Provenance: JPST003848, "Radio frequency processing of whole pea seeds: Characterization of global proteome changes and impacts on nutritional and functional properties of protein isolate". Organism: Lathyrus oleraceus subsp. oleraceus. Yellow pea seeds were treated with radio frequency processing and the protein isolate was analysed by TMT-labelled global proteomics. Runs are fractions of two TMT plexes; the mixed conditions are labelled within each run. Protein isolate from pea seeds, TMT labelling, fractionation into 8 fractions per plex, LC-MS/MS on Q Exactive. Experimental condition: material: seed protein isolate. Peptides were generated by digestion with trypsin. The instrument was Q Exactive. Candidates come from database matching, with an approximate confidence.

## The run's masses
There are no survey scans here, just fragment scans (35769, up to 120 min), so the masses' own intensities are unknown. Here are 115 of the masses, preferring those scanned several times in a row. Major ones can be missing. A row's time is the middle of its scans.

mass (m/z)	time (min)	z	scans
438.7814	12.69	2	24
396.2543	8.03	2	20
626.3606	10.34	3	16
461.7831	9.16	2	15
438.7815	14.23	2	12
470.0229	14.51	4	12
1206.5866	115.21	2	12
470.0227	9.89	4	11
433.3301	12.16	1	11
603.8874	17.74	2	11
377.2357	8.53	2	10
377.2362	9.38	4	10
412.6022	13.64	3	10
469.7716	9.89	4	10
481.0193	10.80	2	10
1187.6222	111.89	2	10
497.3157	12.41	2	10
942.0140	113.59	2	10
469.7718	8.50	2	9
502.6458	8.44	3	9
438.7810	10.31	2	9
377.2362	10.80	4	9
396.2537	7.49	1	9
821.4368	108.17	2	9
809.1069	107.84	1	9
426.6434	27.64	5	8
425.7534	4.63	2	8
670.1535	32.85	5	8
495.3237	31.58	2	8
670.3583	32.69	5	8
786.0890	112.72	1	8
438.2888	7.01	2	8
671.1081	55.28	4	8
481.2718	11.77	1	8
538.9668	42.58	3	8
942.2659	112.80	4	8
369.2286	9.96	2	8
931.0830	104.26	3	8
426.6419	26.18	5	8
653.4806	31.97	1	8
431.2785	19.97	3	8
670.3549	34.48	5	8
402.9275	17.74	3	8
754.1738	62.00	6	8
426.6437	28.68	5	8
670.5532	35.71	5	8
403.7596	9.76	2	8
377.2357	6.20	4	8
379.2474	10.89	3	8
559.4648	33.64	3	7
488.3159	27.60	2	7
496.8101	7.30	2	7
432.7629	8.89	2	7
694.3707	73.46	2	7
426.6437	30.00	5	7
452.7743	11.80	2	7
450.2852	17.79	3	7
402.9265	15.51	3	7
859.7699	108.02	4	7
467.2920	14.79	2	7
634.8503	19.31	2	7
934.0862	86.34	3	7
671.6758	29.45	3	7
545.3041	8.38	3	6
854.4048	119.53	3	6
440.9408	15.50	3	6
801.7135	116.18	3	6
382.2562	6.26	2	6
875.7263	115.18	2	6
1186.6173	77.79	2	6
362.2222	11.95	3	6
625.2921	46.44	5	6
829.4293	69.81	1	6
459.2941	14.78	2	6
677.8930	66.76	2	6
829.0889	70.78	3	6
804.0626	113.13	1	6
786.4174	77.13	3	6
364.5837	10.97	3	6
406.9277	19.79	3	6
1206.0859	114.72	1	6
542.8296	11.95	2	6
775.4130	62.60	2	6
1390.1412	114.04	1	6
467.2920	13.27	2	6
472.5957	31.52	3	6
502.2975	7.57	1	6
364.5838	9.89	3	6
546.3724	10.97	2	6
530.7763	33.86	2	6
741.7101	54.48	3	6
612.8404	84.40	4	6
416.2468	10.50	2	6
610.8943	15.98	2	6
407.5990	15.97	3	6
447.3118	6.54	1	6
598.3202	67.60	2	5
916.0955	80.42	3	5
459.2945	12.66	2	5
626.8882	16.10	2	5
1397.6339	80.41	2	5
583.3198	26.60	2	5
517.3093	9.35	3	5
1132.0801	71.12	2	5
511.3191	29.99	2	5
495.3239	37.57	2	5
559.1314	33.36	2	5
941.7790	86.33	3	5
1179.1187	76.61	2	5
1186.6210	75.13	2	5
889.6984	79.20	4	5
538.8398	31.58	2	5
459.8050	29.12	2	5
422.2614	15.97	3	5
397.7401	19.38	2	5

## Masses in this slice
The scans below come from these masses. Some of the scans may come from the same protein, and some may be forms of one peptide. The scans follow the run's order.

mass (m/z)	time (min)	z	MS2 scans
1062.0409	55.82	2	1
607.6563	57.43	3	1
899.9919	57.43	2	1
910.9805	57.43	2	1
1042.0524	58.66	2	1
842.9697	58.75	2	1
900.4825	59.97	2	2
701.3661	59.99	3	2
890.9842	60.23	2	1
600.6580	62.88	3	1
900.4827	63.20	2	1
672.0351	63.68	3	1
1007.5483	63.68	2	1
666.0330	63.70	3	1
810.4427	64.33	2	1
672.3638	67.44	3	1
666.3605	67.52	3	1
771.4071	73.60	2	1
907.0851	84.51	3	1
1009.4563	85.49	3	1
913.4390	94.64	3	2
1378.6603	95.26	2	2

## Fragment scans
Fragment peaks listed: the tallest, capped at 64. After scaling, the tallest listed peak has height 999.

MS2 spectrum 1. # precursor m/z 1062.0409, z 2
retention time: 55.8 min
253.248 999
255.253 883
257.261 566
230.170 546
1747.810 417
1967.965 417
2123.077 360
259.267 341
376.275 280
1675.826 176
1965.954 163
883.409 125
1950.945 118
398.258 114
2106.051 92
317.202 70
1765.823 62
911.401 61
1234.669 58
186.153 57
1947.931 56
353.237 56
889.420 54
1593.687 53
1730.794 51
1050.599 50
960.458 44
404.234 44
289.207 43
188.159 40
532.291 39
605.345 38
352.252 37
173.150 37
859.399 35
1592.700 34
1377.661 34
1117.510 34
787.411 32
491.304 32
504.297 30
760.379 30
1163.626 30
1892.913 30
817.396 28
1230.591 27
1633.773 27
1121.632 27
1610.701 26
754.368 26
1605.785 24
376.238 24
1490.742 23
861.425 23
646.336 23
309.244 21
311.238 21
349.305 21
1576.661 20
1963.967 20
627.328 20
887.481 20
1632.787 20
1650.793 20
Assigned peaks: nothing assigned
Call: unidentified

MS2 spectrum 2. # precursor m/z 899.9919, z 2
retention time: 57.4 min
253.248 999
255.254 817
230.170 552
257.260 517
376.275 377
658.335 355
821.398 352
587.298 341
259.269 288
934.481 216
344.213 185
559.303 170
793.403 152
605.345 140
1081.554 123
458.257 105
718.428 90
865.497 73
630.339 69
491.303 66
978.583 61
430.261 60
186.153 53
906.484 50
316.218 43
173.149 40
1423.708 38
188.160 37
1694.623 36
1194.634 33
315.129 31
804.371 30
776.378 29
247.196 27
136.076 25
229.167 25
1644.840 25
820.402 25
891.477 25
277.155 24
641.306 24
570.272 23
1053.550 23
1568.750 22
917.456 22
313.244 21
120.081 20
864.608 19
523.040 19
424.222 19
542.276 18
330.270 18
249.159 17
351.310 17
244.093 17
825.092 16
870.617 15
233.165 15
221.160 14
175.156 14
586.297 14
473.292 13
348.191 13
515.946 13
Assigned peaks: 376.28 -> y1 +K[TMT6plex] | 491.30 -> y2 +D | 605.35 -> y3 +N | 718.43 -> y4 +I | 865.50 -> y5 +F | 978.58 -> y6 +L | 344.21 -> b1 +[TMT6plex]-N | 458.26 -> b2 +N | 587.30 -> b3 +E | 658.34 -> b4 +A | 821.40 -> b5 +Y | 934.48 -> b6 +L | 1081.55 -> b7 +F | 1194.63 -> b8 +I | 1423.71 -> b10 +ND | 473.29 -> y2-H2O | 570.27 -> b3-NH3 | 641.31 -> b4-NH3 | 804.37 -> b5-NH3 | 917.46 -> b6-NH3 | 316.22 -> a1 | 430.26 -> a2 | 559.30 -> a3 | 630.34 -> a4 | 793.40 -> a5 | 906.48 -> a6 | 1053.55 -> a7 | 891.48 -> parent-NH3++ | 244.09 -> internal NE | 249.16 -> internal YL-CO | 277.16 -> internal YL | 315.13 -> internal NEA | 348.19 -> internal AYL | 424.22 -> internal YLF | 120.08 -> immonium F | 136.08 -> immonium Y | 230.17 -> tag ion
Call: [TMT6plex]-NNEAYLFINDK[TMT6plex]
Posterior probability: 0.99
Protein: Albumin-2 (P08688)

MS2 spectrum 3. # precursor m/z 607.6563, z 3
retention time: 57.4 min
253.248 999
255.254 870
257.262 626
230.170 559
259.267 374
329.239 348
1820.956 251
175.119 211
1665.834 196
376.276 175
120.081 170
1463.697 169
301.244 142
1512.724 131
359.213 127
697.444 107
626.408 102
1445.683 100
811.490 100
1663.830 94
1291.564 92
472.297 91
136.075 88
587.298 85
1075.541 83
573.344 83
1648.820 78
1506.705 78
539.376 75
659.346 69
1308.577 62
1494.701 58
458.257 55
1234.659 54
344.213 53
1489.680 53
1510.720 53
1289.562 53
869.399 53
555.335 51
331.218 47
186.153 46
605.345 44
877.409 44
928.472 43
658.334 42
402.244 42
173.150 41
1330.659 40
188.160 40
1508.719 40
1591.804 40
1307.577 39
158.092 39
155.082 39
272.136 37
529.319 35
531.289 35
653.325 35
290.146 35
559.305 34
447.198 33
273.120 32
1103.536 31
Assigned peaks: nothing assigned
Call: none found

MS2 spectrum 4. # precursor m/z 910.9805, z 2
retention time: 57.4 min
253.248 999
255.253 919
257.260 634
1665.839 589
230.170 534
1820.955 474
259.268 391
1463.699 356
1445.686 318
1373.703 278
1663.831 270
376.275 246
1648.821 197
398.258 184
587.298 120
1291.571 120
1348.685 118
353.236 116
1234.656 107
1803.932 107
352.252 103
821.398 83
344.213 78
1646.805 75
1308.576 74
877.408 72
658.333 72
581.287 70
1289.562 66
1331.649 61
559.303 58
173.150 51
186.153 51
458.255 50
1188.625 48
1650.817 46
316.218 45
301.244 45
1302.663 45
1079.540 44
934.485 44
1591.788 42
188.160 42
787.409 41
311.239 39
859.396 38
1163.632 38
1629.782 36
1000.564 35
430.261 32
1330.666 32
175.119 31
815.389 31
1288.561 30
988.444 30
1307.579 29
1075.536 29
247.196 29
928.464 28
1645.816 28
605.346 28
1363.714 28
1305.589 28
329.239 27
Assigned peaks: nothing assigned
Call: none found

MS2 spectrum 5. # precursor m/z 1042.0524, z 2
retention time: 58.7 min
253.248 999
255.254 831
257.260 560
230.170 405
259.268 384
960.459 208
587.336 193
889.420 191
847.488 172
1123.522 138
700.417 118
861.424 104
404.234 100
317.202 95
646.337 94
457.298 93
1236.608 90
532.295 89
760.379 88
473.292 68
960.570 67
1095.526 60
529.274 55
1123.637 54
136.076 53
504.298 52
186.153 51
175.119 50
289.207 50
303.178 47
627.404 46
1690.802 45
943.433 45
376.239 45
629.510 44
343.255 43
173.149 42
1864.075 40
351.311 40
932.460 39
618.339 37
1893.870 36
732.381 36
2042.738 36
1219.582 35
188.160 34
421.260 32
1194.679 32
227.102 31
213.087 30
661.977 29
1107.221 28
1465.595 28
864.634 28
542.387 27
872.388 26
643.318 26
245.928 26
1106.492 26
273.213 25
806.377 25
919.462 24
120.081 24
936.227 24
Assigned peaks: 473.29 -> y2 +D[Dehydrated]K[TMT6plex] | 587.34 -> y3 +N | 700.42 -> y4 +I | 847.49 -> y5 +F | 960.57 -> y6 +L | 1123.64 -> y7 +Y | 1194.68 -> y8 +A | 317.20 -> b1 +[TMT6plex]-S | 404.23 -> b2 +S | 532.30 -> b3 +Q | 646.34 -> b4 +N | 760.38 -> b5 +N | 889.42 -> b6 +E | 960.46 -> b7 +A | 1123.52 -> b8 +Y | 1236.61 -> b9 +L | 872.39 -> b6-NH3 | 943.43 -> b7-NH3 | 1106.49 -> b8-NH3 | 1219.58 -> b9-NH3 | 1690.80 -> b13-NH3 | 289.21 -> a1 | 376.24 -> a2 | 504.30 -> a3 | 618.34 -> a4 | 732.38 -> a5 | 861.42 -> a6 | 932.46 -> a7 | 1095.53 -> a8 | 120.08 -> immonium F | 136.08 -> immonium Y | 230.17 -> tag ion
Call: [TMT6plex]-SSQNNEAYLFIND[Dehydrated]K[TMT6plex]
Posterior probability: 0.90
Protein: Albumin-2 (P08688)

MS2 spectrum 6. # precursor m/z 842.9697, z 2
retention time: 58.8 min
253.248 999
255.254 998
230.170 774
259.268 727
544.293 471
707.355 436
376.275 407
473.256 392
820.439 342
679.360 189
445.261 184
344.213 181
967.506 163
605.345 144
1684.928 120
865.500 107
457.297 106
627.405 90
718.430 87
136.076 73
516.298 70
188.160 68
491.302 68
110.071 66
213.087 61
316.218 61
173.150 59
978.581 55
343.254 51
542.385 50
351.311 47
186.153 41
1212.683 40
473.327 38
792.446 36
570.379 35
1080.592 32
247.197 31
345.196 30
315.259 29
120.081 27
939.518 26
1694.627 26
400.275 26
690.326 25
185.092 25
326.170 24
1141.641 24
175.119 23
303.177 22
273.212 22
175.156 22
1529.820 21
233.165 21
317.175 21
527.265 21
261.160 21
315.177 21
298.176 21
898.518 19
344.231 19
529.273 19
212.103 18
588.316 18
Against scan 2, the neutral mass is about 114.04 Da lighter. Recurring here: that scan's b1, y1, y2, y3, y4, y5 and y6. Moved by the same mass: that scan's b3 to 473.26 (b2 here), b4 to 544.29 (b3 here), b5 to 707.36 (b4 here), b6 to 820.44 (b5 here), b7 to 967.51 (b6 here).
Assigned peaks: 376.28 -> y1 +K[TMT6plex] | 491.30 -> y2 +D | 605.35 -> y3 +N | 718.43 -> y4 +I | 865.50 -> y5 +F | 978.58 -> y6 +L | 1141.64 -> y7 +Y | 1212.68 -> y8 +A | 344.21 -> b1 +[TMT6plex]-N | 473.26 -> b2 +E | 544.29 -> b3 +A | 707.36 -> b4 +Y | 820.44 -> b5 +L | 967.51 -> b6 +F | 1080.59 -> b7 +I | 588.32 -> y3-NH3 | 527.27 -> b3-NH3 | 690.33 -> b4-NH3 | 316.22 -> a1 | 445.26 -> a2 | 516.30 -> a3 | 679.36 -> a4 | 792.45 -> a5 | 939.52 -> a6 | 1684.93 -> parent | 233.17 -> internal LF-CO | 261.16 -> internal LF | 120.08 -> immonium F | 136.08 -> immonium Y | 230.17 -> tag ion
Call: [TMT6plex]-NEAYLFINDK[TMT6plex]
Posterior probability: 0.99
Protein: Albumin-2 (P08688)

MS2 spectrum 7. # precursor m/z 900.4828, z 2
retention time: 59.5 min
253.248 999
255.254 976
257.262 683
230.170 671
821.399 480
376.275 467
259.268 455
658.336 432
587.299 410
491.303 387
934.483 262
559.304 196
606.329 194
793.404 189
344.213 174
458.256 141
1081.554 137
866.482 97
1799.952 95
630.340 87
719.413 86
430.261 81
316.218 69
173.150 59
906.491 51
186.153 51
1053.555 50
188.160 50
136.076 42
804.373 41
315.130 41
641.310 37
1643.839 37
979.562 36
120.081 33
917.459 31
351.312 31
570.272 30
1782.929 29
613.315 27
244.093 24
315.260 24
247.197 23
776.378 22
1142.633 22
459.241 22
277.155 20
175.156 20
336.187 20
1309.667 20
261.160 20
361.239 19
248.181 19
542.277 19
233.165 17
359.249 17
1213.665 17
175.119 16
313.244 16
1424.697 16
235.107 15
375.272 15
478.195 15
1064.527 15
Compared with scan 2, this peptide measures about 0.98 Da heavier. The peaks in common include scan 2's b2, b3, b4, b5, b6, b7, y1 and y2. Shifted by that mass: scan 2's b10 to 1424.70, y3 to 606.33, y4 to 719.41, y5 to 866.48, y6 to 979.56.
Assigned peaks: 376.28 -> y1 +K[TMT6plex] | 491.30 -> y2 +D | 606.33 -> y3 +N[Deamidated] | 719.41 -> y4 +I | 866.48 -> y5 +F | 979.56 -> y6 +L | 1142.63 -> y7 +Y | 1213.67 -> y8 +A | 344.21 -> b1 +[TMT6plex]-N | 458.26 -> b2 +N | 587.30 -> b3 +E | 658.34 -> b4 +A | 821.40 -> b5 +Y | 934.48 -> b6 +L | 1081.55 -> b7 +F | 1309.67 -> b9 +IN[Deamidated] | 1424.70 -> b10 +D | 359.25 -> y1-NH3 | 570.27 -> b3-NH3 | 641.31 -> b4-NH3 | 804.37 -> b5-NH3 | 917.46 -> b6-NH3 | 1064.53 -> b7-NH3 | 316.22 -> a1 | 430.26 -> a2 | 559.30 -> a3 | 630.34 -> a4 | 793.40 -> a5 | 906.49 -> a6 | 1053.56 -> a7 | 1799.95 -> parent | 233.17 -> internal LF-CO | 235.11 -> internal AY | 244.09 -> internal NE | 261.16 -> internal LF | 277.16 -> internal YL | 315.13 -> internal NEA | 478.20 -> internal NEAY | 120.08 -> immonium F | 136.08 -> immonium Y | 230.17 -> tag ion
Call: [TMT6plex]-NNEAYLFIN[Deamidated]DK[TMT6plex]
Posterior probability: 0.99
Protein: Albumin-2 (P08688)

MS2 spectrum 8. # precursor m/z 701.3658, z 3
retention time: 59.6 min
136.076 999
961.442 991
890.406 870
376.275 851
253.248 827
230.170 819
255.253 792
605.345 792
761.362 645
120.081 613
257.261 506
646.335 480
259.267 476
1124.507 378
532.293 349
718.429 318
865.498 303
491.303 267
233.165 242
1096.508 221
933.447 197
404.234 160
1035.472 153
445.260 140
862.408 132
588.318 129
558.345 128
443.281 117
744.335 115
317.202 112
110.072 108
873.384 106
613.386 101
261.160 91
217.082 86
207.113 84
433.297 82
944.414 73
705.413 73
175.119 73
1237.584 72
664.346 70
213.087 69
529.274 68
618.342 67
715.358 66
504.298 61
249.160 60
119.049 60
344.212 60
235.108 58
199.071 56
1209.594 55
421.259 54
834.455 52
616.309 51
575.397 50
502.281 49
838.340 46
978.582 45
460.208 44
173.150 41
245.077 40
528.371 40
Relative to scan 7, the neutral mass is about 302.12 Da heavier. Recurring here: scan 7's y1 and y2. Moved by the same mass: scan 7's b1 to 646.34 (b4 here).
Assigned peaks: 376.28 -> y1 +K[TMT6plex] | 491.30 -> y2 +D | 605.35 -> y3 +N | 718.43 -> y4 +I | 865.50 -> y5 +F | 978.58 -> y6 +L | 317.20 -> b1 +[TMT6plex]-S | 404.23 -> b2 +S | 532.29 -> b3 +Q | 646.34 -> b4 +N | 761.36 -> b5 +N[Deamidated] | 890.41 -> b6 +E | 961.44 -> b7 +A | 1124.51 -> b8 +Y | 1237.58 -> b9 +L | 588.32 -> y3-NH3 | 744.34 -> b5-NH3 | 873.38 -> b6-NH3 | 944.41 -> b7-NH3 | 504.30 -> a3 | 618.34 -> a4 | 862.41 -> a6 | 933.45 -> a7 | 1096.51 -> a8 | 1209.59 -> a9 | 207.11 -> internal AY-CO | 217.08 -> internal N[Deamidated]E-CO | 233.17 -> internal LF-CO | 235.11 -> internal AY | 245.08 -> internal N[Deamidated]E | 261.16 -> internal LF | 120.08 -> immonium F | 136.08 -> immonium Y | 230.17 -> tag ion
Call: [TMT6plex]-SSQNN[Deamidated]EAYLFINDK[TMT6plex]
Posterior probability: 0.98
Protein: Albumin-2 (P08688)

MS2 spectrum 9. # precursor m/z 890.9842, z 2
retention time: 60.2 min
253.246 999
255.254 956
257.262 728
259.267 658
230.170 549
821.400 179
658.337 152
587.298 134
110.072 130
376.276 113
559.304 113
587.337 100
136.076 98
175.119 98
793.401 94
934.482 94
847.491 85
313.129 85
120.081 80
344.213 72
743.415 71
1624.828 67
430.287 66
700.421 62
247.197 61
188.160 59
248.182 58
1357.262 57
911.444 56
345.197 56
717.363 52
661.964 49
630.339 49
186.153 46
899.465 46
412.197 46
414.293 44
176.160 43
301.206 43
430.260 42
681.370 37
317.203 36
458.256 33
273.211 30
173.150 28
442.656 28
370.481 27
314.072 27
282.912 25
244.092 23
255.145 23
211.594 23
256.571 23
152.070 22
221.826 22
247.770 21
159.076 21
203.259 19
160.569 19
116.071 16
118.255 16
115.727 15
Relative to scan 2, this peptide measures about 18.02 Da lighter. The peaks in common include scan 2's b1, b2, b3, b4, b5, b6 and y1. Shifted by that mass: that scan's y3 to 587.34, y4 to 700.42, y5 to 847.49.
Assigned peaks: 376.28 -> y1 +K[TMT6plex] | 587.34 -> y3 +ND[Dehydrated] | 700.42 -> y4 +I | 847.49 -> y5 +F | 344.21 -> b1 +[TMT6plex]-N | 458.26 -> b2 +N | 587.30 -> b3 +E | 658.34 -> b4 +A | 821.40 -> b5 +Y | 934.48 -> b6 +L | 430.26 -> a2 | 559.30 -> a3 | 630.34 -> a4 | 793.40 -> a5 | 120.08 -> immonium F | 136.08 -> immonium Y | 230.17 -> tag ion
Call: [TMT6plex]-NNEAYLFIND[Dehydrated]K[TMT6plex]
Posterior probability: 0.90
Protein: Albumin-2 (P08688)

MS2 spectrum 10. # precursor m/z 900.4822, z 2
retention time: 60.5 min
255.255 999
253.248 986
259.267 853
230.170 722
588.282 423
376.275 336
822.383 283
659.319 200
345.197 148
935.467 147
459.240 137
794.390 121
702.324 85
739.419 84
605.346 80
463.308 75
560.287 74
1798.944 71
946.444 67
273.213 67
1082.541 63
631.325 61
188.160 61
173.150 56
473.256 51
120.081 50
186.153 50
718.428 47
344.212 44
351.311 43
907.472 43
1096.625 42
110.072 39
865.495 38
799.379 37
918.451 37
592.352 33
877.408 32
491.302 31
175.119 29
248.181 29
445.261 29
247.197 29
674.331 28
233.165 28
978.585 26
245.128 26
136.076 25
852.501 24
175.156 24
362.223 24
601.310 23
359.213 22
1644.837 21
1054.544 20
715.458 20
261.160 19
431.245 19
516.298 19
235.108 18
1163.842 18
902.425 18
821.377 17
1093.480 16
Relative to scan 2, this peptide measures about 0.98 Da heavier. Shared peaks include that scan's y1, y2, y3, y4, y5 and y6. Moved by the same mass: scan 2's b1 to 345.20, b2 to 459.24, b3 to 588.28, b4 to 659.32, b5 to 822.38.
Assigned peaks: 376.28 -> y1 +K[TMT6plex] | 491.30 -> y2 +D | 605.35 -> y3 +N | 718.43 -> y4 +I | 865.50 -> y5 +F | 978.59 -> y6 +L | 345.20 -> b1 +[TMT6plex]-N[Deamidated] | 459.24 -> b2 +N | 588.28 -> b3 +E | 659.32 -> b4 +A | 822.38 -> b5 +Y | 935.47 -> b6 +L | 1082.54 -> b7 +F | 431.25 -> a2 | 560.29 -> a3 | 631.33 -> a4 | 794.39 -> a5 | 907.47 -> a6 | 1054.54 -> a7 | 120.08 -> immonium F | 136.08 -> immonium Y | 230.17 -> tag ion
Call: [TMT6plex]-N[Deamidated]NEAYLFINDK[TMT6plex]
Posterior probability: 0.60
Runners-up: [TMT6plex]-NN[Deamidated]EAYLFINDK[TMT6plex] (confidence 0.40)
Protein: Albumin-2 (P08688)

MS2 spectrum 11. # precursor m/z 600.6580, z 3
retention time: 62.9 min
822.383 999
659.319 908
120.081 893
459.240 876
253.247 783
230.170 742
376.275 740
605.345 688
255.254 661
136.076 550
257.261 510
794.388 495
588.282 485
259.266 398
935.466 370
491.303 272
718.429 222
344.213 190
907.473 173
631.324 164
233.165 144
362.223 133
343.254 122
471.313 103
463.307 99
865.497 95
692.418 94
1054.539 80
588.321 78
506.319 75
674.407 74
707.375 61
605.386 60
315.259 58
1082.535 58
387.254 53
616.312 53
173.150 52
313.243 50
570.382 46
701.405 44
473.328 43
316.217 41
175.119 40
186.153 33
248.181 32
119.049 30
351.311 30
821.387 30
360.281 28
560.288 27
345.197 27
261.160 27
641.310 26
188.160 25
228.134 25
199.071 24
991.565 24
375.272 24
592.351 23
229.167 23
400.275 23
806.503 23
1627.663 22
The same neutral mass as scan 7, at another charge, but 3 min later. A modification may sit on another residue here, which would move the fragments between the two sites. Shared peaks include that scan's b1, y1 and y2.
Assigned peaks: 376.28 -> y1 +K[TMT6plex] | 491.30 -> y2 +D | 605.35 -> y3 +N | 718.43 -> y4 +I | 865.50 -> y5 +F | 344.21 -> b1 +[TMT6plex]-N | 459.24 -> b2 +N[Deamidated] | 588.28 -> b3 +E | 659.32 -> b4 +A | 822.38 -> b5 +Y | 935.47 -> b6 +L | 1082.54 -> b7 +F | 588.32 -> y3-NH3 | 701.41 -> y4-NH3 | 641.31 -> b4-H2O | 316.22 -> a1 | 560.29 -> a3 | 631.32 -> a4 | 794.39 -> a5 | 907.47 -> a6 | 1054.54 -> a7 | 228.13 -> internal IN | 233.17 -> internal LF-CO | 261.16 -> internal LF | 120.08 -> immonium F | 136.08 -> immonium Y | 230.17 -> tag ion
Call: [TMT6plex]-NN[Deamidated]EAYLFINDK[TMT6plex]
Posterior probability: 0.85
Runners-up: [TMT6plex]-N[Deamidated]NEAYLFINDK[TMT6plex] (confidence 0.10)
Protein: Albumin-2 (P08688)

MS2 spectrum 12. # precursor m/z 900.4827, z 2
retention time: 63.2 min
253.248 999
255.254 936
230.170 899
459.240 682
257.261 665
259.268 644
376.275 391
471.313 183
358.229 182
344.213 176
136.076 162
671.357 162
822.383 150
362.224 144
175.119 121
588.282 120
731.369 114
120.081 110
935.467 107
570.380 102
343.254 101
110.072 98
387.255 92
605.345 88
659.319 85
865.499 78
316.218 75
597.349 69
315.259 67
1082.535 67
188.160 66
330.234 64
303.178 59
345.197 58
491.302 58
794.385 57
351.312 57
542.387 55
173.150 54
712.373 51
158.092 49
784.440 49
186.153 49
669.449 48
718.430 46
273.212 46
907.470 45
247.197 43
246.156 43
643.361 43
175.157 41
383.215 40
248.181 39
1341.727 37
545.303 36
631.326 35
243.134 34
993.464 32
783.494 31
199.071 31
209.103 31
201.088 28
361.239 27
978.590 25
Same precursor as scan 7, but 4 min later. A modification may sit on another residue here, which would move the fragments between the two sites. Recurring here: scan 7's b1, y1 and y2.
Assigned peaks: 376.28 -> y1 +K[TMT6plex] | 491.30 -> y2 +D | 605.35 -> y3 +N | 718.43 -> y4 +I | 865.50 -> y5 +F | 978.59 -> y6 +L | 1341.73 -> y9 +EAY | 344.21 -> b1 +[TMT6plex]-N | 459.24 -> b2 +N[Deamidated] | 588.28 -> b3 +E | 659.32 -> b4 +A | 822.38 -> b5 +Y | 935.47 -> b6 +L | 1082.54 -> b7 +F | 316.22 -> a1 | 631.33 -> a4 | 794.39 -> a5 | 907.47 -> a6 | 120.08 -> immonium F | 136.08 -> immonium Y | 230.17 -> tag ion
Call: [TMT6plex]-NN[Deamidated]EAYLFINDK[TMT6plex]
Posterior probability: 0.90
Runners-up: [TMT6plex]-N[Deamidated]NEAYLFINDK[TMT6plex] (confidence 0.05)
Protein: Albumin-2 (P08688)

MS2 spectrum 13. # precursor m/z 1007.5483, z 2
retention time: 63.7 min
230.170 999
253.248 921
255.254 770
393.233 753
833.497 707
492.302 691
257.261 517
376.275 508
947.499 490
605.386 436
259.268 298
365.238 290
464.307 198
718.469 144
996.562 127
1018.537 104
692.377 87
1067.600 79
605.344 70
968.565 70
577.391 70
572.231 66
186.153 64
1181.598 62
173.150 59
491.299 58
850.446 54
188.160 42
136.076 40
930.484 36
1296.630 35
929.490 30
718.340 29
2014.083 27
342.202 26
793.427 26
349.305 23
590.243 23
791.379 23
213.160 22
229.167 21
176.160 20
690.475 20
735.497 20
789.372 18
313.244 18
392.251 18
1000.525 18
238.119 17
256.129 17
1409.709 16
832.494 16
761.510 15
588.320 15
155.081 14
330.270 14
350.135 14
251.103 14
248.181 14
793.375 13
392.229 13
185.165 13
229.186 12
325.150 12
Assigned peaks: 376.28 -> y1 +K[TMT6plex] | 491.30 -> y2 +D | 605.34 -> y3 +N | 692.38 -> y4 +S | 793.43 -> y5 +T | 850.45 -> y6 +G | 947.50 -> y7 +P | 1018.54 -> y8 +A | 1181.60 -> y9 +Y | 1296.63 -> y10 +D | 1409.71 -> y11 +L | 393.23 -> b1 +[TMT6plex]-Y | 492.30 -> b2 +V | 605.39 -> b3 +L | 718.47 -> b4 +L | 833.50 -> b5 +D | 996.56 -> b6 +Y | 1067.60 -> b7 +A | 588.32 -> y3-NH3 | 929.49 -> y7-H2O | 1000.53 -> y8-H2O | 365.24 -> a1 | 464.31 -> a2 | 577.39 -> a3 | 690.48 -> a4 | 968.57 -> a6 | 2014.08 -> parent | 155.08 -> internal PG | 185.17 -> internal VL-CO | 213.16 -> internal VL | 238.12 -> internal PGT-H2O | 256.13 -> internal PGT | 342.20 -> internal LLD | 350.14 -> internal DYA | 572.23 -> internal PGTSND | 136.08 -> immonium Y | 230.17 -> tag ion
Call: [TMT6plex]-YVLLDYAPGTSNDK[TMT6plex]
Posterior probability: 0.99
Protein: Albumin-2 (P08688)

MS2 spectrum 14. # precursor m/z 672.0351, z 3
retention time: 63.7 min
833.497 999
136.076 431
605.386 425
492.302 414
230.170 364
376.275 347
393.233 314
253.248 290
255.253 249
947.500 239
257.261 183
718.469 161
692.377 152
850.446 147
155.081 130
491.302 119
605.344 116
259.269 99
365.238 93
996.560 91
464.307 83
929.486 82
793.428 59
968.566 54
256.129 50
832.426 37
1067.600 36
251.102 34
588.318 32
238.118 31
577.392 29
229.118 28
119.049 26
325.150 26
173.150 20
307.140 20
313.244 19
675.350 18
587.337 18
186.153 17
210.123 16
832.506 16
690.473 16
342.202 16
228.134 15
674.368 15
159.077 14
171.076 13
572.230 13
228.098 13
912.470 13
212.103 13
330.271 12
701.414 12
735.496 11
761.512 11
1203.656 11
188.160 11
The same neutral mass as scan 13, at another charge and at about the same time. Shared peaks include scan 13's b7, y1, y2, y3, y4, y5, y6 and y7.
Assigned peaks: 376.28 -> y1 +K[TMT6plex] | 491.30 -> y2 +D | 605.34 -> y3 +N | 692.38 -> y4 +S | 793.43 -> y5 +T | 850.45 -> y6 +G | 947.50 -> y7 +P | 393.23 -> b1 +[TMT6plex]-Y | 492.30 -> b2 +V | 605.39 -> b3 +L | 718.47 -> b4 +L | 833.50 -> b5 +D | 996.56 -> b6 +Y | 1067.60 -> b7 +A | 587.34 -> y3-H2O | 588.32 -> y3-NH3 | 674.37 -> y4-H2O | 675.35 -> y4-NH3 | 929.49 -> y7-H2O | 1203.66 -> b9-H2O | 365.24 -> a1 | 464.31 -> a2 | 577.39 -> a3 | 690.47 -> a4 | 968.57 -> a6 | 155.08 -> internal PG | 159.08 -> internal GT | 229.12 -> internal LD | 238.12 -> internal PGT-H2O | 256.13 -> internal PGT | 342.20 -> internal LLD | 572.23 -> internal PGTSND | 136.08 -> immonium Y | 230.17 -> tag ion
Call: [TMT6plex]-YVLLDYAPGTSNDK[TMT6plex]
Posterior probability: 0.99
Protein: Albumin-2 (P08688)

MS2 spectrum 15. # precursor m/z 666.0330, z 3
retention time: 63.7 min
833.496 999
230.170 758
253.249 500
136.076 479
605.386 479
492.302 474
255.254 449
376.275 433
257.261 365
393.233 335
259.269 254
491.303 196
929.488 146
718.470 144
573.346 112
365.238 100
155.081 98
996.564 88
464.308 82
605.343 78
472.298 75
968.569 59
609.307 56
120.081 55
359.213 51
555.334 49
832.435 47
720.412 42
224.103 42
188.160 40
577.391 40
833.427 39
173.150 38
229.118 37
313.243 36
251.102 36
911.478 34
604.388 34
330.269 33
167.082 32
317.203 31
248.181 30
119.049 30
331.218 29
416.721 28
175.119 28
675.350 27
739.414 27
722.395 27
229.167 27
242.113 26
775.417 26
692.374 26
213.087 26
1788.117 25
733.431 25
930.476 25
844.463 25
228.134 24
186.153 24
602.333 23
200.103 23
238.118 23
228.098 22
Against scan 13, this peptide measures about 18.00 Da lighter. The peaks in common include scan 13's b3, b4, b5, b6, y1, y2, y3 and y4. Shifted by that mass: scan 13's y5 to 775.42, y6 to 832.44, y7 to 929.49.
Assigned peaks: 376.28 -> y1 +K[TMT6plex] | 491.30 -> y2 +D | 605.34 -> y3 +N | 692.37 -> y4 +S | 775.42 -> y5 +T[Dehydrated] | 832.44 -> y6 +G | 416.72 -> y6++ | 929.49 -> y7 +P | 393.23 -> b1 +[TMT6plex]-Y | 492.30 -> b2 +V | 605.39 -> b3 +L | 718.47 -> b4 +L | 833.50 -> b5 +D | 996.56 -> b6 +Y | 675.35 -> y4-NH3 | 911.48 -> y7-H2O | 365.24 -> a1 | 464.31 -> a2 | 577.39 -> a3 | 968.57 -> a6 | 155.08 -> internal PG | 228.10 -> internal GT[Dehydrated]S | 229.12 -> internal LD | 238.12 -> internal PGT[Dehydrated] | 136.08 -> immonium Y | 230.17 -> tag ion
Call: [TMT6plex]-YVLLDYAPGT[Dehydrated]SNDK[TMT6plex]
Posterior probability: 0.85
Protein: Albumin-2 (P08688)

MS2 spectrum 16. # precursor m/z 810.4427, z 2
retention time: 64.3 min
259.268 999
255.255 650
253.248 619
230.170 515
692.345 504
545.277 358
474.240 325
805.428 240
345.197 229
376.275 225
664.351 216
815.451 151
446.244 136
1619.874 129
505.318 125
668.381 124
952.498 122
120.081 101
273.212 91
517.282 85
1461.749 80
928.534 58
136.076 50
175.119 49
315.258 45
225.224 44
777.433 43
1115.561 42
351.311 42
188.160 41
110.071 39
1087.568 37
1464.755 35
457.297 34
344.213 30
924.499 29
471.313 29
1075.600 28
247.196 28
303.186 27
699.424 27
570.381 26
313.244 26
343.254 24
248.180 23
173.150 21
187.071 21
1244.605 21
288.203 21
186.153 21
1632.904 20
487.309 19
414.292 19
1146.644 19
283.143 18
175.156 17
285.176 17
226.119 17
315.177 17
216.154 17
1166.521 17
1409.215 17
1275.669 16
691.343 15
Assigned peaks: 376.28 -> y1 +K[TMT6plex] | 505.32 -> y2 +E | 668.38 -> y3 +Y | 815.45 -> y4 +F | 928.53 -> y5 +I | 1075.60 -> y6 +F | 1146.64 -> y7 +A | 345.20 -> b1 +[TMT6plex]-D | 474.24 -> b2 +E | 545.28 -> b3 +A | 692.35 -> b4 +F | 805.43 -> b5 +I | 952.50 -> b6 +F | 1115.56 -> b7 +Y | 1244.61 -> b8 +E | 487.31 -> y2-H2O | 446.24 -> a2 | 517.28 -> a3 | 664.35 -> a4 | 777.43 -> a5 | 924.50 -> a6 | 1087.57 -> a7 | 1619.87 -> parent | 120.08 -> immonium F | 136.08 -> immonium Y | 230.17 -> tag ion
Call: [TMT6plex]-DEAFIFYEK[TMT6plex]
Posterior probability: 0.99
Protein: Albumin-2 (P08688)

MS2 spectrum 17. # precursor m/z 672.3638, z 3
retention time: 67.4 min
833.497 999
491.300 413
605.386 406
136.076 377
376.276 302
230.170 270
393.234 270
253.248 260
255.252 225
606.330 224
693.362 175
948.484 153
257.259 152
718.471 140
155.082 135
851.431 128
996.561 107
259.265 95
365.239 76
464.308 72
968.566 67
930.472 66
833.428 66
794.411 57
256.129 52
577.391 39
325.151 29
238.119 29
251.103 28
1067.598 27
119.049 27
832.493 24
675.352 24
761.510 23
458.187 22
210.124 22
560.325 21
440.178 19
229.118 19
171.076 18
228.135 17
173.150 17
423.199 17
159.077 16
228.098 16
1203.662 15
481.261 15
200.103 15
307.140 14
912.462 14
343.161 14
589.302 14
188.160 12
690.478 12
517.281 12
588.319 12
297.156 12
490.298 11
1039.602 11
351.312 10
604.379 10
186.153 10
Relative to scan 14, the neutral mass is about 0.99 Da heavier. Shared peaks include that scan's b1, b3, b4, b5, b6, b7, y1 and y2. Shifted by that mass: scan 14's y3 to 606.33, y4 to 693.36, y5 to 794.41, y6 to 851.43, y7 to 948.48.
Assigned peaks: 376.28 -> y1 +K[TMT6plex] | 491.30 -> y2 +D | 606.33 -> y3 +N[Deamidated] | 693.36 -> y4 +S | 794.41 -> y5 +T | 851.43 -> y6 +G | 948.48 -> y7 +P | 393.23 -> b1 +[TMT6plex]-Y | 605.39 -> b3 +VL | 718.47 -> b4 +L | 833.50 -> b5 +D | 996.56 -> b6 +Y | 1067.60 -> b7 +A | 588.32 -> y3-H2O | 589.30 -> y3-NH3 | 675.35 -> y4-H2O | 833.43 -> y6-H2O | 930.47 -> y7-H2O | 1203.66 -> b9-H2O | 365.24 -> a1 | 464.31 -> a2 | 577.39 -> a3 | 690.48 -> a4 | 968.57 -> a6 | 1039.60 -> a7 | 155.08 -> internal PG | 159.08 -> internal GT | 229.12 -> internal LD | 238.12 -> internal PGT-H2O | 256.13 -> internal PGT | 343.16 -> internal PGTS | 458.19 -> internal PGTSN[Deamidated] | 136.08 -> immonium Y | 230.17 -> tag ion
Call: [TMT6plex]-YVLLDYAPGTSN[Deamidated]DK[TMT6plex]
Posterior probability: 0.99
Protein: Albumin-2 (P08688)

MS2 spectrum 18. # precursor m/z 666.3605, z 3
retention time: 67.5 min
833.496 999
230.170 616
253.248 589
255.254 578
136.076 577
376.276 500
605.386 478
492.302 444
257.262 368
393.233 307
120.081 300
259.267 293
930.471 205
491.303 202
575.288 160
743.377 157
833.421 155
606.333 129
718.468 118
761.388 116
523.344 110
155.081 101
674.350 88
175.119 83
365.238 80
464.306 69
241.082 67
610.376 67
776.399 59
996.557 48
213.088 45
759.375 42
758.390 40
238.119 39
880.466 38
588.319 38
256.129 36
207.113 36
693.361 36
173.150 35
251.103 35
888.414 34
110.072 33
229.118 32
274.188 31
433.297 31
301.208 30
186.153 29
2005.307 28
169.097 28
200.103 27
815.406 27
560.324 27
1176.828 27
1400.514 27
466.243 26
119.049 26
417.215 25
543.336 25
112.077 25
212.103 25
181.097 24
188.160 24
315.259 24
Relative to scan 13, this peptide measures about 17.02 Da lighter. Shared peaks include that scan's b1, b2, b3, b4, b5, b6, y1 and y2. Moved by the same mass: that scan's y3 to 588.32, y5 to 776.40, y6 to 833.42, y7 to 930.47.
Assigned peaks: 376.28 -> y1 +K[TMT6plex] | 491.30 -> y2 +D | 588.32 -> y3 +N[Ammonia-loss] | 776.40 -> y5 +TS | 833.42 -> y6 +G | 417.22 -> y6++ | 930.47 -> y7 +P | 393.23 -> b1 +[TMT6plex]-Y | 492.30 -> b2 +V | 605.39 -> b3 +L | 718.47 -> b4 +L | 833.50 -> b5 +D | 996.56 -> b6 +Y | 758.39 -> y5-H2O | 759.38 -> y5-NH3 | 815.41 -> y6-H2O | 365.24 -> a1 | 464.31 -> a2 | 155.08 -> internal PG | 169.10 -> internal AP | 229.12 -> internal LD | 238.12 -> internal PGT-H2O | 256.13 -> internal PGT | 136.08 -> immonium Y | 230.17 -> tag ion
Call: [TMT6plex]-YVLLDYAPGTSN[Ammonia-loss]DK[TMT6plex]
Posterior probability: 0.70
Protein: Albumin-2 (P08688), if the peptide is right

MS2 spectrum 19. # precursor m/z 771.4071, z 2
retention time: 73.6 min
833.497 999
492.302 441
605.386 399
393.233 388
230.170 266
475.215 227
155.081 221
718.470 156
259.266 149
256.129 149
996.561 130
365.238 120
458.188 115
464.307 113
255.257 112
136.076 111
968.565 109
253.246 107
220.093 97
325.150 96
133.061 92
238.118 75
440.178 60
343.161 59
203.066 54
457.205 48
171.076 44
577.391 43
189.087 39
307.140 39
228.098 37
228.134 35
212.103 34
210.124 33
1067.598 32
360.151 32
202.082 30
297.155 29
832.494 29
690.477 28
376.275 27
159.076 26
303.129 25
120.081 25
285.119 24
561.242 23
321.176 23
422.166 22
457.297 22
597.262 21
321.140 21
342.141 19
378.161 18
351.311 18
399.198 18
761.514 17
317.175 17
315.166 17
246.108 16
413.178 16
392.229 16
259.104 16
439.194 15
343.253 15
Against scan 13, this peptide measures about 472.28 Da lighter. Recurring here: that scan's b1, b2, b3, b4, b5, b6 and b7. Moved by the same mass: scan 13's y3 to 133.06 (y1 here), y4 to 220.09 (y2 here), y5 to 321.14 (y3 here), y6 to 378.16 (y4 here), y7 to 475.22 (y5 here).
Assigned peaks: 133.06 -> y1 +N | 220.09 -> y2 +S | 321.14 -> y3 +T | 378.16 -> y4 +G | 475.22 -> y5 +P | 393.23 -> b1 +[TMT6plex]-Y | 492.30 -> b2 +V | 605.39 -> b3 +L | 718.47 -> b4 +L | 833.50 -> b5 +D | 996.56 -> b6 +Y | 1067.60 -> b7 +A | 202.08 -> y2-H2O | 203.07 -> y2-NH3 | 303.13 -> y3-H2O | 360.15 -> y4-H2O | 457.21 -> y5-H2O | 458.19 -> y5-NH3 | 365.24 -> a1 | 464.31 -> a2 | 577.39 -> a3 | 690.48 -> a4 | 968.57 -> a6 | 155.08 -> internal PG | 159.08 -> internal GT | 171.08 -> internal TS-H2O | 189.09 -> internal TS | 228.10 -> internal GTS-H2O | 238.12 -> internal PGT-H2O | 246.11 -> internal GTS | 256.13 -> internal PGT | 343.16 -> internal PGTS | 136.08 -> immonium Y | 230.17 -> tag ion
Call: [TMT6plex]-YVLLDYAPGTSN
Posterior probability: 0.99
Protein: Albumin-2 (P08688)

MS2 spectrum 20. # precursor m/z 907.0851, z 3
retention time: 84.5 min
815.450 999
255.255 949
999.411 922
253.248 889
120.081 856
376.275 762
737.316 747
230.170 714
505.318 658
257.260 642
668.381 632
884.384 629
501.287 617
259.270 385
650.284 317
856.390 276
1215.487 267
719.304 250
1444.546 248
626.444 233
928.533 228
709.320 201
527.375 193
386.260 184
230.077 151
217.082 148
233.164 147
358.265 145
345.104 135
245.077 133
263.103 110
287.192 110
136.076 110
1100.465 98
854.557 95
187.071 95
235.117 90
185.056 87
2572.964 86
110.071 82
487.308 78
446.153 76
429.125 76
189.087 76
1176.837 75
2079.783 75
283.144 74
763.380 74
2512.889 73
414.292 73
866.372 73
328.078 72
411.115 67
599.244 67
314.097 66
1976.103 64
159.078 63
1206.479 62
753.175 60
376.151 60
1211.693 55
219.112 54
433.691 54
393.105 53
Relative to scan 16, this peptide measures about 1099.36 Da heavier. The peaks in common include that scan's y1, y2, y3, y4 and y5. Shifted by that mass: that scan's b1 to 1444.55 (b11 here).
Assigned peaks: 376.28 -> y1 +K[+229.1629] | 505.32 -> y2 +E | 668.38 -> y3 +Y | 815.45 -> y4 +F | 928.53 -> y5 +I | 287.19 -> b1 +[+229.1629]-G | 386.26 -> b2 +V | 501.29 -> b3 +D | 650.28 -> b4 +C[+45.9877] | 737.32 -> b5 +S | 884.38 -> b6 +F | 999.41 -> b7 +D | 1100.47 -> b8 +T | 1215.49 -> b9 +D | 1444.55 -> b11 +ND | 487.31 -> y2-H2O | 719.30 -> b5-H2O | 866.37 -> b6-H2O | 358.27 -> a2 | 709.32 -> a5 | 856.39 -> a6 | 189.09 -> internal DT-CO | 217.08 -> internal DT | 219.11 -> internal AF | 230.08 -> internal DN | 245.08 -> internal DE | 263.10 -> internal FD | 345.10 -> internal DND | 446.15 -> internal DTDN | 120.08 -> immonium F | 136.08 -> immonium Y | 230.17 -> tag ion
Call: [+229.1629]-GVDC[+45.9877]SFDTDNDEAFIFYEK[+229.1629]
Posterior probability: 0.90
Protein: Albumin-2 (P08688)

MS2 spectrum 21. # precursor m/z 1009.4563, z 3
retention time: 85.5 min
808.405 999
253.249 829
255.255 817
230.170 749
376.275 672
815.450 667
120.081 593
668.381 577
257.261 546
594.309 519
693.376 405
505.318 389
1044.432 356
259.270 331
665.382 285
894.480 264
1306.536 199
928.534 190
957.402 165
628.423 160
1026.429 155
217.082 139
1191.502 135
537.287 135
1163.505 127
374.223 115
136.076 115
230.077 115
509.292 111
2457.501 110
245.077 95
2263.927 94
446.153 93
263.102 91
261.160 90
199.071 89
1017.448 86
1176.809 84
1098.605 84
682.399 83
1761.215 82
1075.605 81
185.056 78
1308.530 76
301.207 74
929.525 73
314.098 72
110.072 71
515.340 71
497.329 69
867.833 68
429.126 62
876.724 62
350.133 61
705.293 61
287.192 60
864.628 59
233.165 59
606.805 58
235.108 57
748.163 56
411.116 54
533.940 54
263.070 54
Relative to scan 20, this peptide measures about 307.11 Da heavier. The peaks in common include scan 20's b1, y1, y2, y3, y4 and y5. Shifted by that mass: scan 20's b2 to 693.38 (b5 here), b3 to 808.41 (b6 here), b4 to 957.40 (b7 here), b5 to 1044.43 (b8 here), b6 to 1191.50 (b9 here).
Assigned peaks: 376.28 -> y1 +K[+229.1629] | 505.32 -> y2 +E | 668.38 -> y3 +Y | 815.45 -> y4 +F | 928.53 -> y5 +I | 1075.61 -> y6 +F | 287.19 -> b1 +[+229.1629]-G | 374.22 -> b2 +S | 537.29 -> b3 +Y | 594.31 -> b4 +G | 693.38 -> b5 +V | 808.41 -> b6 +D | 957.40 -> b7 +C[+45.9877] | 1044.43 -> b8 +S | 1191.50 -> b9 +F | 1306.54 -> b10 +D | 1026.43 -> b8-H2O | 509.29 -> a3 | 665.38 -> a5 | 1163.51 -> a9 | 199.07 -> internal DT-H2O | 217.08 -> internal DT | 230.08 -> internal DN | 233.17 -> internal FI-CO | 235.11 -> internal SF | 245.08 -> internal DE | 261.16 -> internal FI | 263.10 -> internal FD | 350.13 -> internal SFD | 446.15 -> internal DTDN | 120.08 -> immonium F | 136.08 -> immonium Y | 230.17 -> tag ion
Call: [+229.1629]-GSYGVDC[+45.9877]SFDTDNDEAFIFYEK[+229.1629]
Posterior probability: 0.90
Protein: Albumin-2 (P08688)

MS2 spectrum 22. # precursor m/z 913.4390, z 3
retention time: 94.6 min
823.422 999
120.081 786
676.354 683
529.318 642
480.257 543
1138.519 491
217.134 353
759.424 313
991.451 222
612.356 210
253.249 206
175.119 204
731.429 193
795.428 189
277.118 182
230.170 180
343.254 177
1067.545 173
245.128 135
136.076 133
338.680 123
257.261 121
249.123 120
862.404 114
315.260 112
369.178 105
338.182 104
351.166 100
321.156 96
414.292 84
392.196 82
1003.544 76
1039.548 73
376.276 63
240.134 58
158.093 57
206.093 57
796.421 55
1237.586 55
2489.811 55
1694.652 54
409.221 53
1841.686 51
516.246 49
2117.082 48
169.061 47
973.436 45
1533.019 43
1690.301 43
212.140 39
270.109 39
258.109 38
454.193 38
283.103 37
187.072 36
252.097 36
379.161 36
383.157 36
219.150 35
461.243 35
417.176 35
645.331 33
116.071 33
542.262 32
Assigned peaks: 175.12 -> y1 +R | 338.18 -> y2 +Y | 409.22 -> y3 +A | 480.26 -> y4 +A | 862.40 -> y8 | 991.45 -> y9 +E | 1138.52 -> y10 +F | 1237.59 -> y11 +V | 343.25 -> b1 +[TMT6plex]-I | 414.29 -> b2 +A | 529.32 -> b3 +D | 676.35 -> b4 +M[Oxidation] | 823.42 -> b5 +F | 1067.55 -> b7 +PF | 158.09 -> y1-NH3 | 321.16 -> y2-NH3 | 392.20 -> y3-NH3 | 973.44 -> y9-H2O | 612.36 -> b4-CH4SO | 759.42 -> b5-CH4SO | 1003.54 -> b7-CH4SO | 315.26 -> a1 | 795.43 -> a5 | 1039.55 -> a7 | 187.07 -> internal AD | 217.13 -> internal FP-CO | 245.13 -> internal FP | 249.12 -> internal FE-CO | 258.11 -> internal DAA | 277.12 -> internal FE | 383.16 -> internal N[Ammonia-loss]GID | 120.08 -> immonium F | 136.08 -> immonium Y | 230.17 -> tag ion
Call: [TMT6plex]-IADM[Oxidation]FPFFEGTVFEN[Ammonia-loss]GIDAAYR
Posterior probability: 0.70
Protein: Albumin-2 (P08688), if the peptide is right

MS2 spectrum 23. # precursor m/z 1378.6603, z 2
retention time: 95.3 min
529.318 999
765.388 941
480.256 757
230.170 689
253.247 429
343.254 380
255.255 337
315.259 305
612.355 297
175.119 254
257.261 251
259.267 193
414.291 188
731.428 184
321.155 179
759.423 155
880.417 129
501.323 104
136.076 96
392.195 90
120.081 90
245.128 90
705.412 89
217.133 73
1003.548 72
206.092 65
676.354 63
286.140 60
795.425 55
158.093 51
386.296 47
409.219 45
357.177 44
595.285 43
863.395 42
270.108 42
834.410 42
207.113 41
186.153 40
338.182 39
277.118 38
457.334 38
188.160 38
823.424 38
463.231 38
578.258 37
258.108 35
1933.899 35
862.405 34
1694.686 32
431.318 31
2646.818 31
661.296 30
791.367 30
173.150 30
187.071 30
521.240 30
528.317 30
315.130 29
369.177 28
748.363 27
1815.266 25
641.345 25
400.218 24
Assigned peaks: 175.12 -> y1 +R | 338.18 -> y2 +Y | 409.22 -> y3 +A | 480.26 -> y4 +A | 595.29 -> y5 +D | 765.39 -> y7 +GI | 880.42 -> y8 +N[Deamidated] | 1933.90 -> y17 | 343.25 -> b1 +[TMT6plex]-I | 414.29 -> b2 +A | 529.32 -> b3 +D | 676.35 -> b4 +M[Oxidation] | 823.42 -> b5 +F | 158.09 -> y1-NH3 | 321.16 -> y2-NH3 | 392.20 -> y3-NH3 | 463.23 -> y4-NH3 | 578.26 -> y5-NH3 | 748.36 -> y7-NH3 | 862.41 -> y8-H2O | 863.40 -> y8-NH3 | 612.36 -> b4-CH4SO | 759.42 -> b5-CH4SO | 1003.55 -> b7-CH4SO | 315.26 -> a1 | 386.30 -> a2 | 501.32 -> a3 | 795.43 -> a5 | 187.07 -> internal AD | 217.13 -> internal FP-CO | 245.13 -> internal FP | 258.11 -> internal DAA | 277.12 -> internal FE | 286.14 -> internal N[Deamidated]GI | 357.18 -> internal GIDA | 521.24 -> internal PFFE | 120.08 -> immonium F | 136.08 -> immonium Y | 230.17 -> tag ion
Call: [TMT6plex]-IADM[Oxidation]FPFFEGTVFEN[Deamidated]GIDAAYR
Posterior probability: 0.99
Protein: Albumin-2 (P08688)

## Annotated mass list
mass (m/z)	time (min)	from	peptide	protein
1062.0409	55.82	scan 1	no label	-
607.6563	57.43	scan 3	no label	-
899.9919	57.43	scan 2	[TMT6plex]-NNEAYLFINDK[TMT6plex]	Albumin-2 (P08688)
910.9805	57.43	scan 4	no label	-
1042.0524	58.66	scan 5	[TMT6plex]-SSQNNEAYLFIND[Dehydrated]K[TMT6plex]	Albumin-2 (P08688)
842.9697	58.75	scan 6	[TMT6plex]-NEAYLFINDK[TMT6plex]	Albumin-2 (P08688)
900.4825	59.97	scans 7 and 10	[TMT6plex]-NNEAYLFIN[Deamidated]DK[TMT6plex]	Albumin-2 (P08688)
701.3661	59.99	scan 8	[TMT6plex]-SSQNN[Deamidated]EAYLFINDK[TMT6plex]	Albumin-2 (P08688)
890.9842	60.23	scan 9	[TMT6plex]-NNEAYLFIND[Dehydrated]K[TMT6plex]	Albumin-2 (P08688)
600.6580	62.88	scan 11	[TMT6plex]-NN[Deamidated]EAYLFINDK[TMT6plex] (site uncertain)	Albumin-2 (P08688)
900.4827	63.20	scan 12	[TMT6plex]-NN[Deamidated]EAYLFINDK[TMT6plex] (site uncertain)	Albumin-2 (P08688)
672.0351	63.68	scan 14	[TMT6plex]-YVLLDYAPGTSNDK[TMT6plex]	Albumin-2 (P08688)
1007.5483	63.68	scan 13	[TMT6plex]-YVLLDYAPGTSNDK[TMT6plex]	Albumin-2 (P08688)
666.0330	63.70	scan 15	[TMT6plex]-YVLLDYAPGT[Dehydrated]SNDK[TMT6plex]	Albumin-2 (P08688)
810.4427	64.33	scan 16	[TMT6plex]-DEAFIFYEK[TMT6plex]	Albumin-2 (P08688)
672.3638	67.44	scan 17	[TMT6plex]-YVLLDYAPGTSN[Deamidated]DK[TMT6plex]	Albumin-2 (P08688)
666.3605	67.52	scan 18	[TMT6plex]-YVLLDYAPGTSN[Ammonia-loss]DK[TMT6plex] (uncertain)	Albumin-2 (P08688), if the peptide is right
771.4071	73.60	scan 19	[TMT6plex]-YVLLDYAPGTSN	Albumin-2 (P08688)
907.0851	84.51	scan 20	[+229.1629]-GVDC[+45.9877]SFDTDNDEAFIFYEK[+229.1629]	Albumin-2 (P08688)
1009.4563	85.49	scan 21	[+229.1629]-GSYGVDC[+45.9877]SFDTDNDEAFIFYEK[+229.1629]	Albumin-2 (P08688)
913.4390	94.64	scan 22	[TMT6plex]-IADM[Oxidation]FPFFEGTVFEN[Ammonia-loss]GIDAAYR (uncertain)	Albumin-2 (P08688), if the peptide is right
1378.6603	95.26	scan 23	[TMT6plex]-IADM[Oxidation]FPFFEGTVFEN[Deamidated]GIDAAYR	Albumin-2 (P08688)

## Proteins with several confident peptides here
- Scans 2, 5, 6, 7, 8, 9, 10, 11, 12, 13, 14, 15, 16, 17, 19, 20, 21 and 23: 9 peptides of Albumin-2 (P08688). These scans cover residues 13-40, 61-82 and 105-126 of its 231 residues. Scans 18 and 22 may belong here too.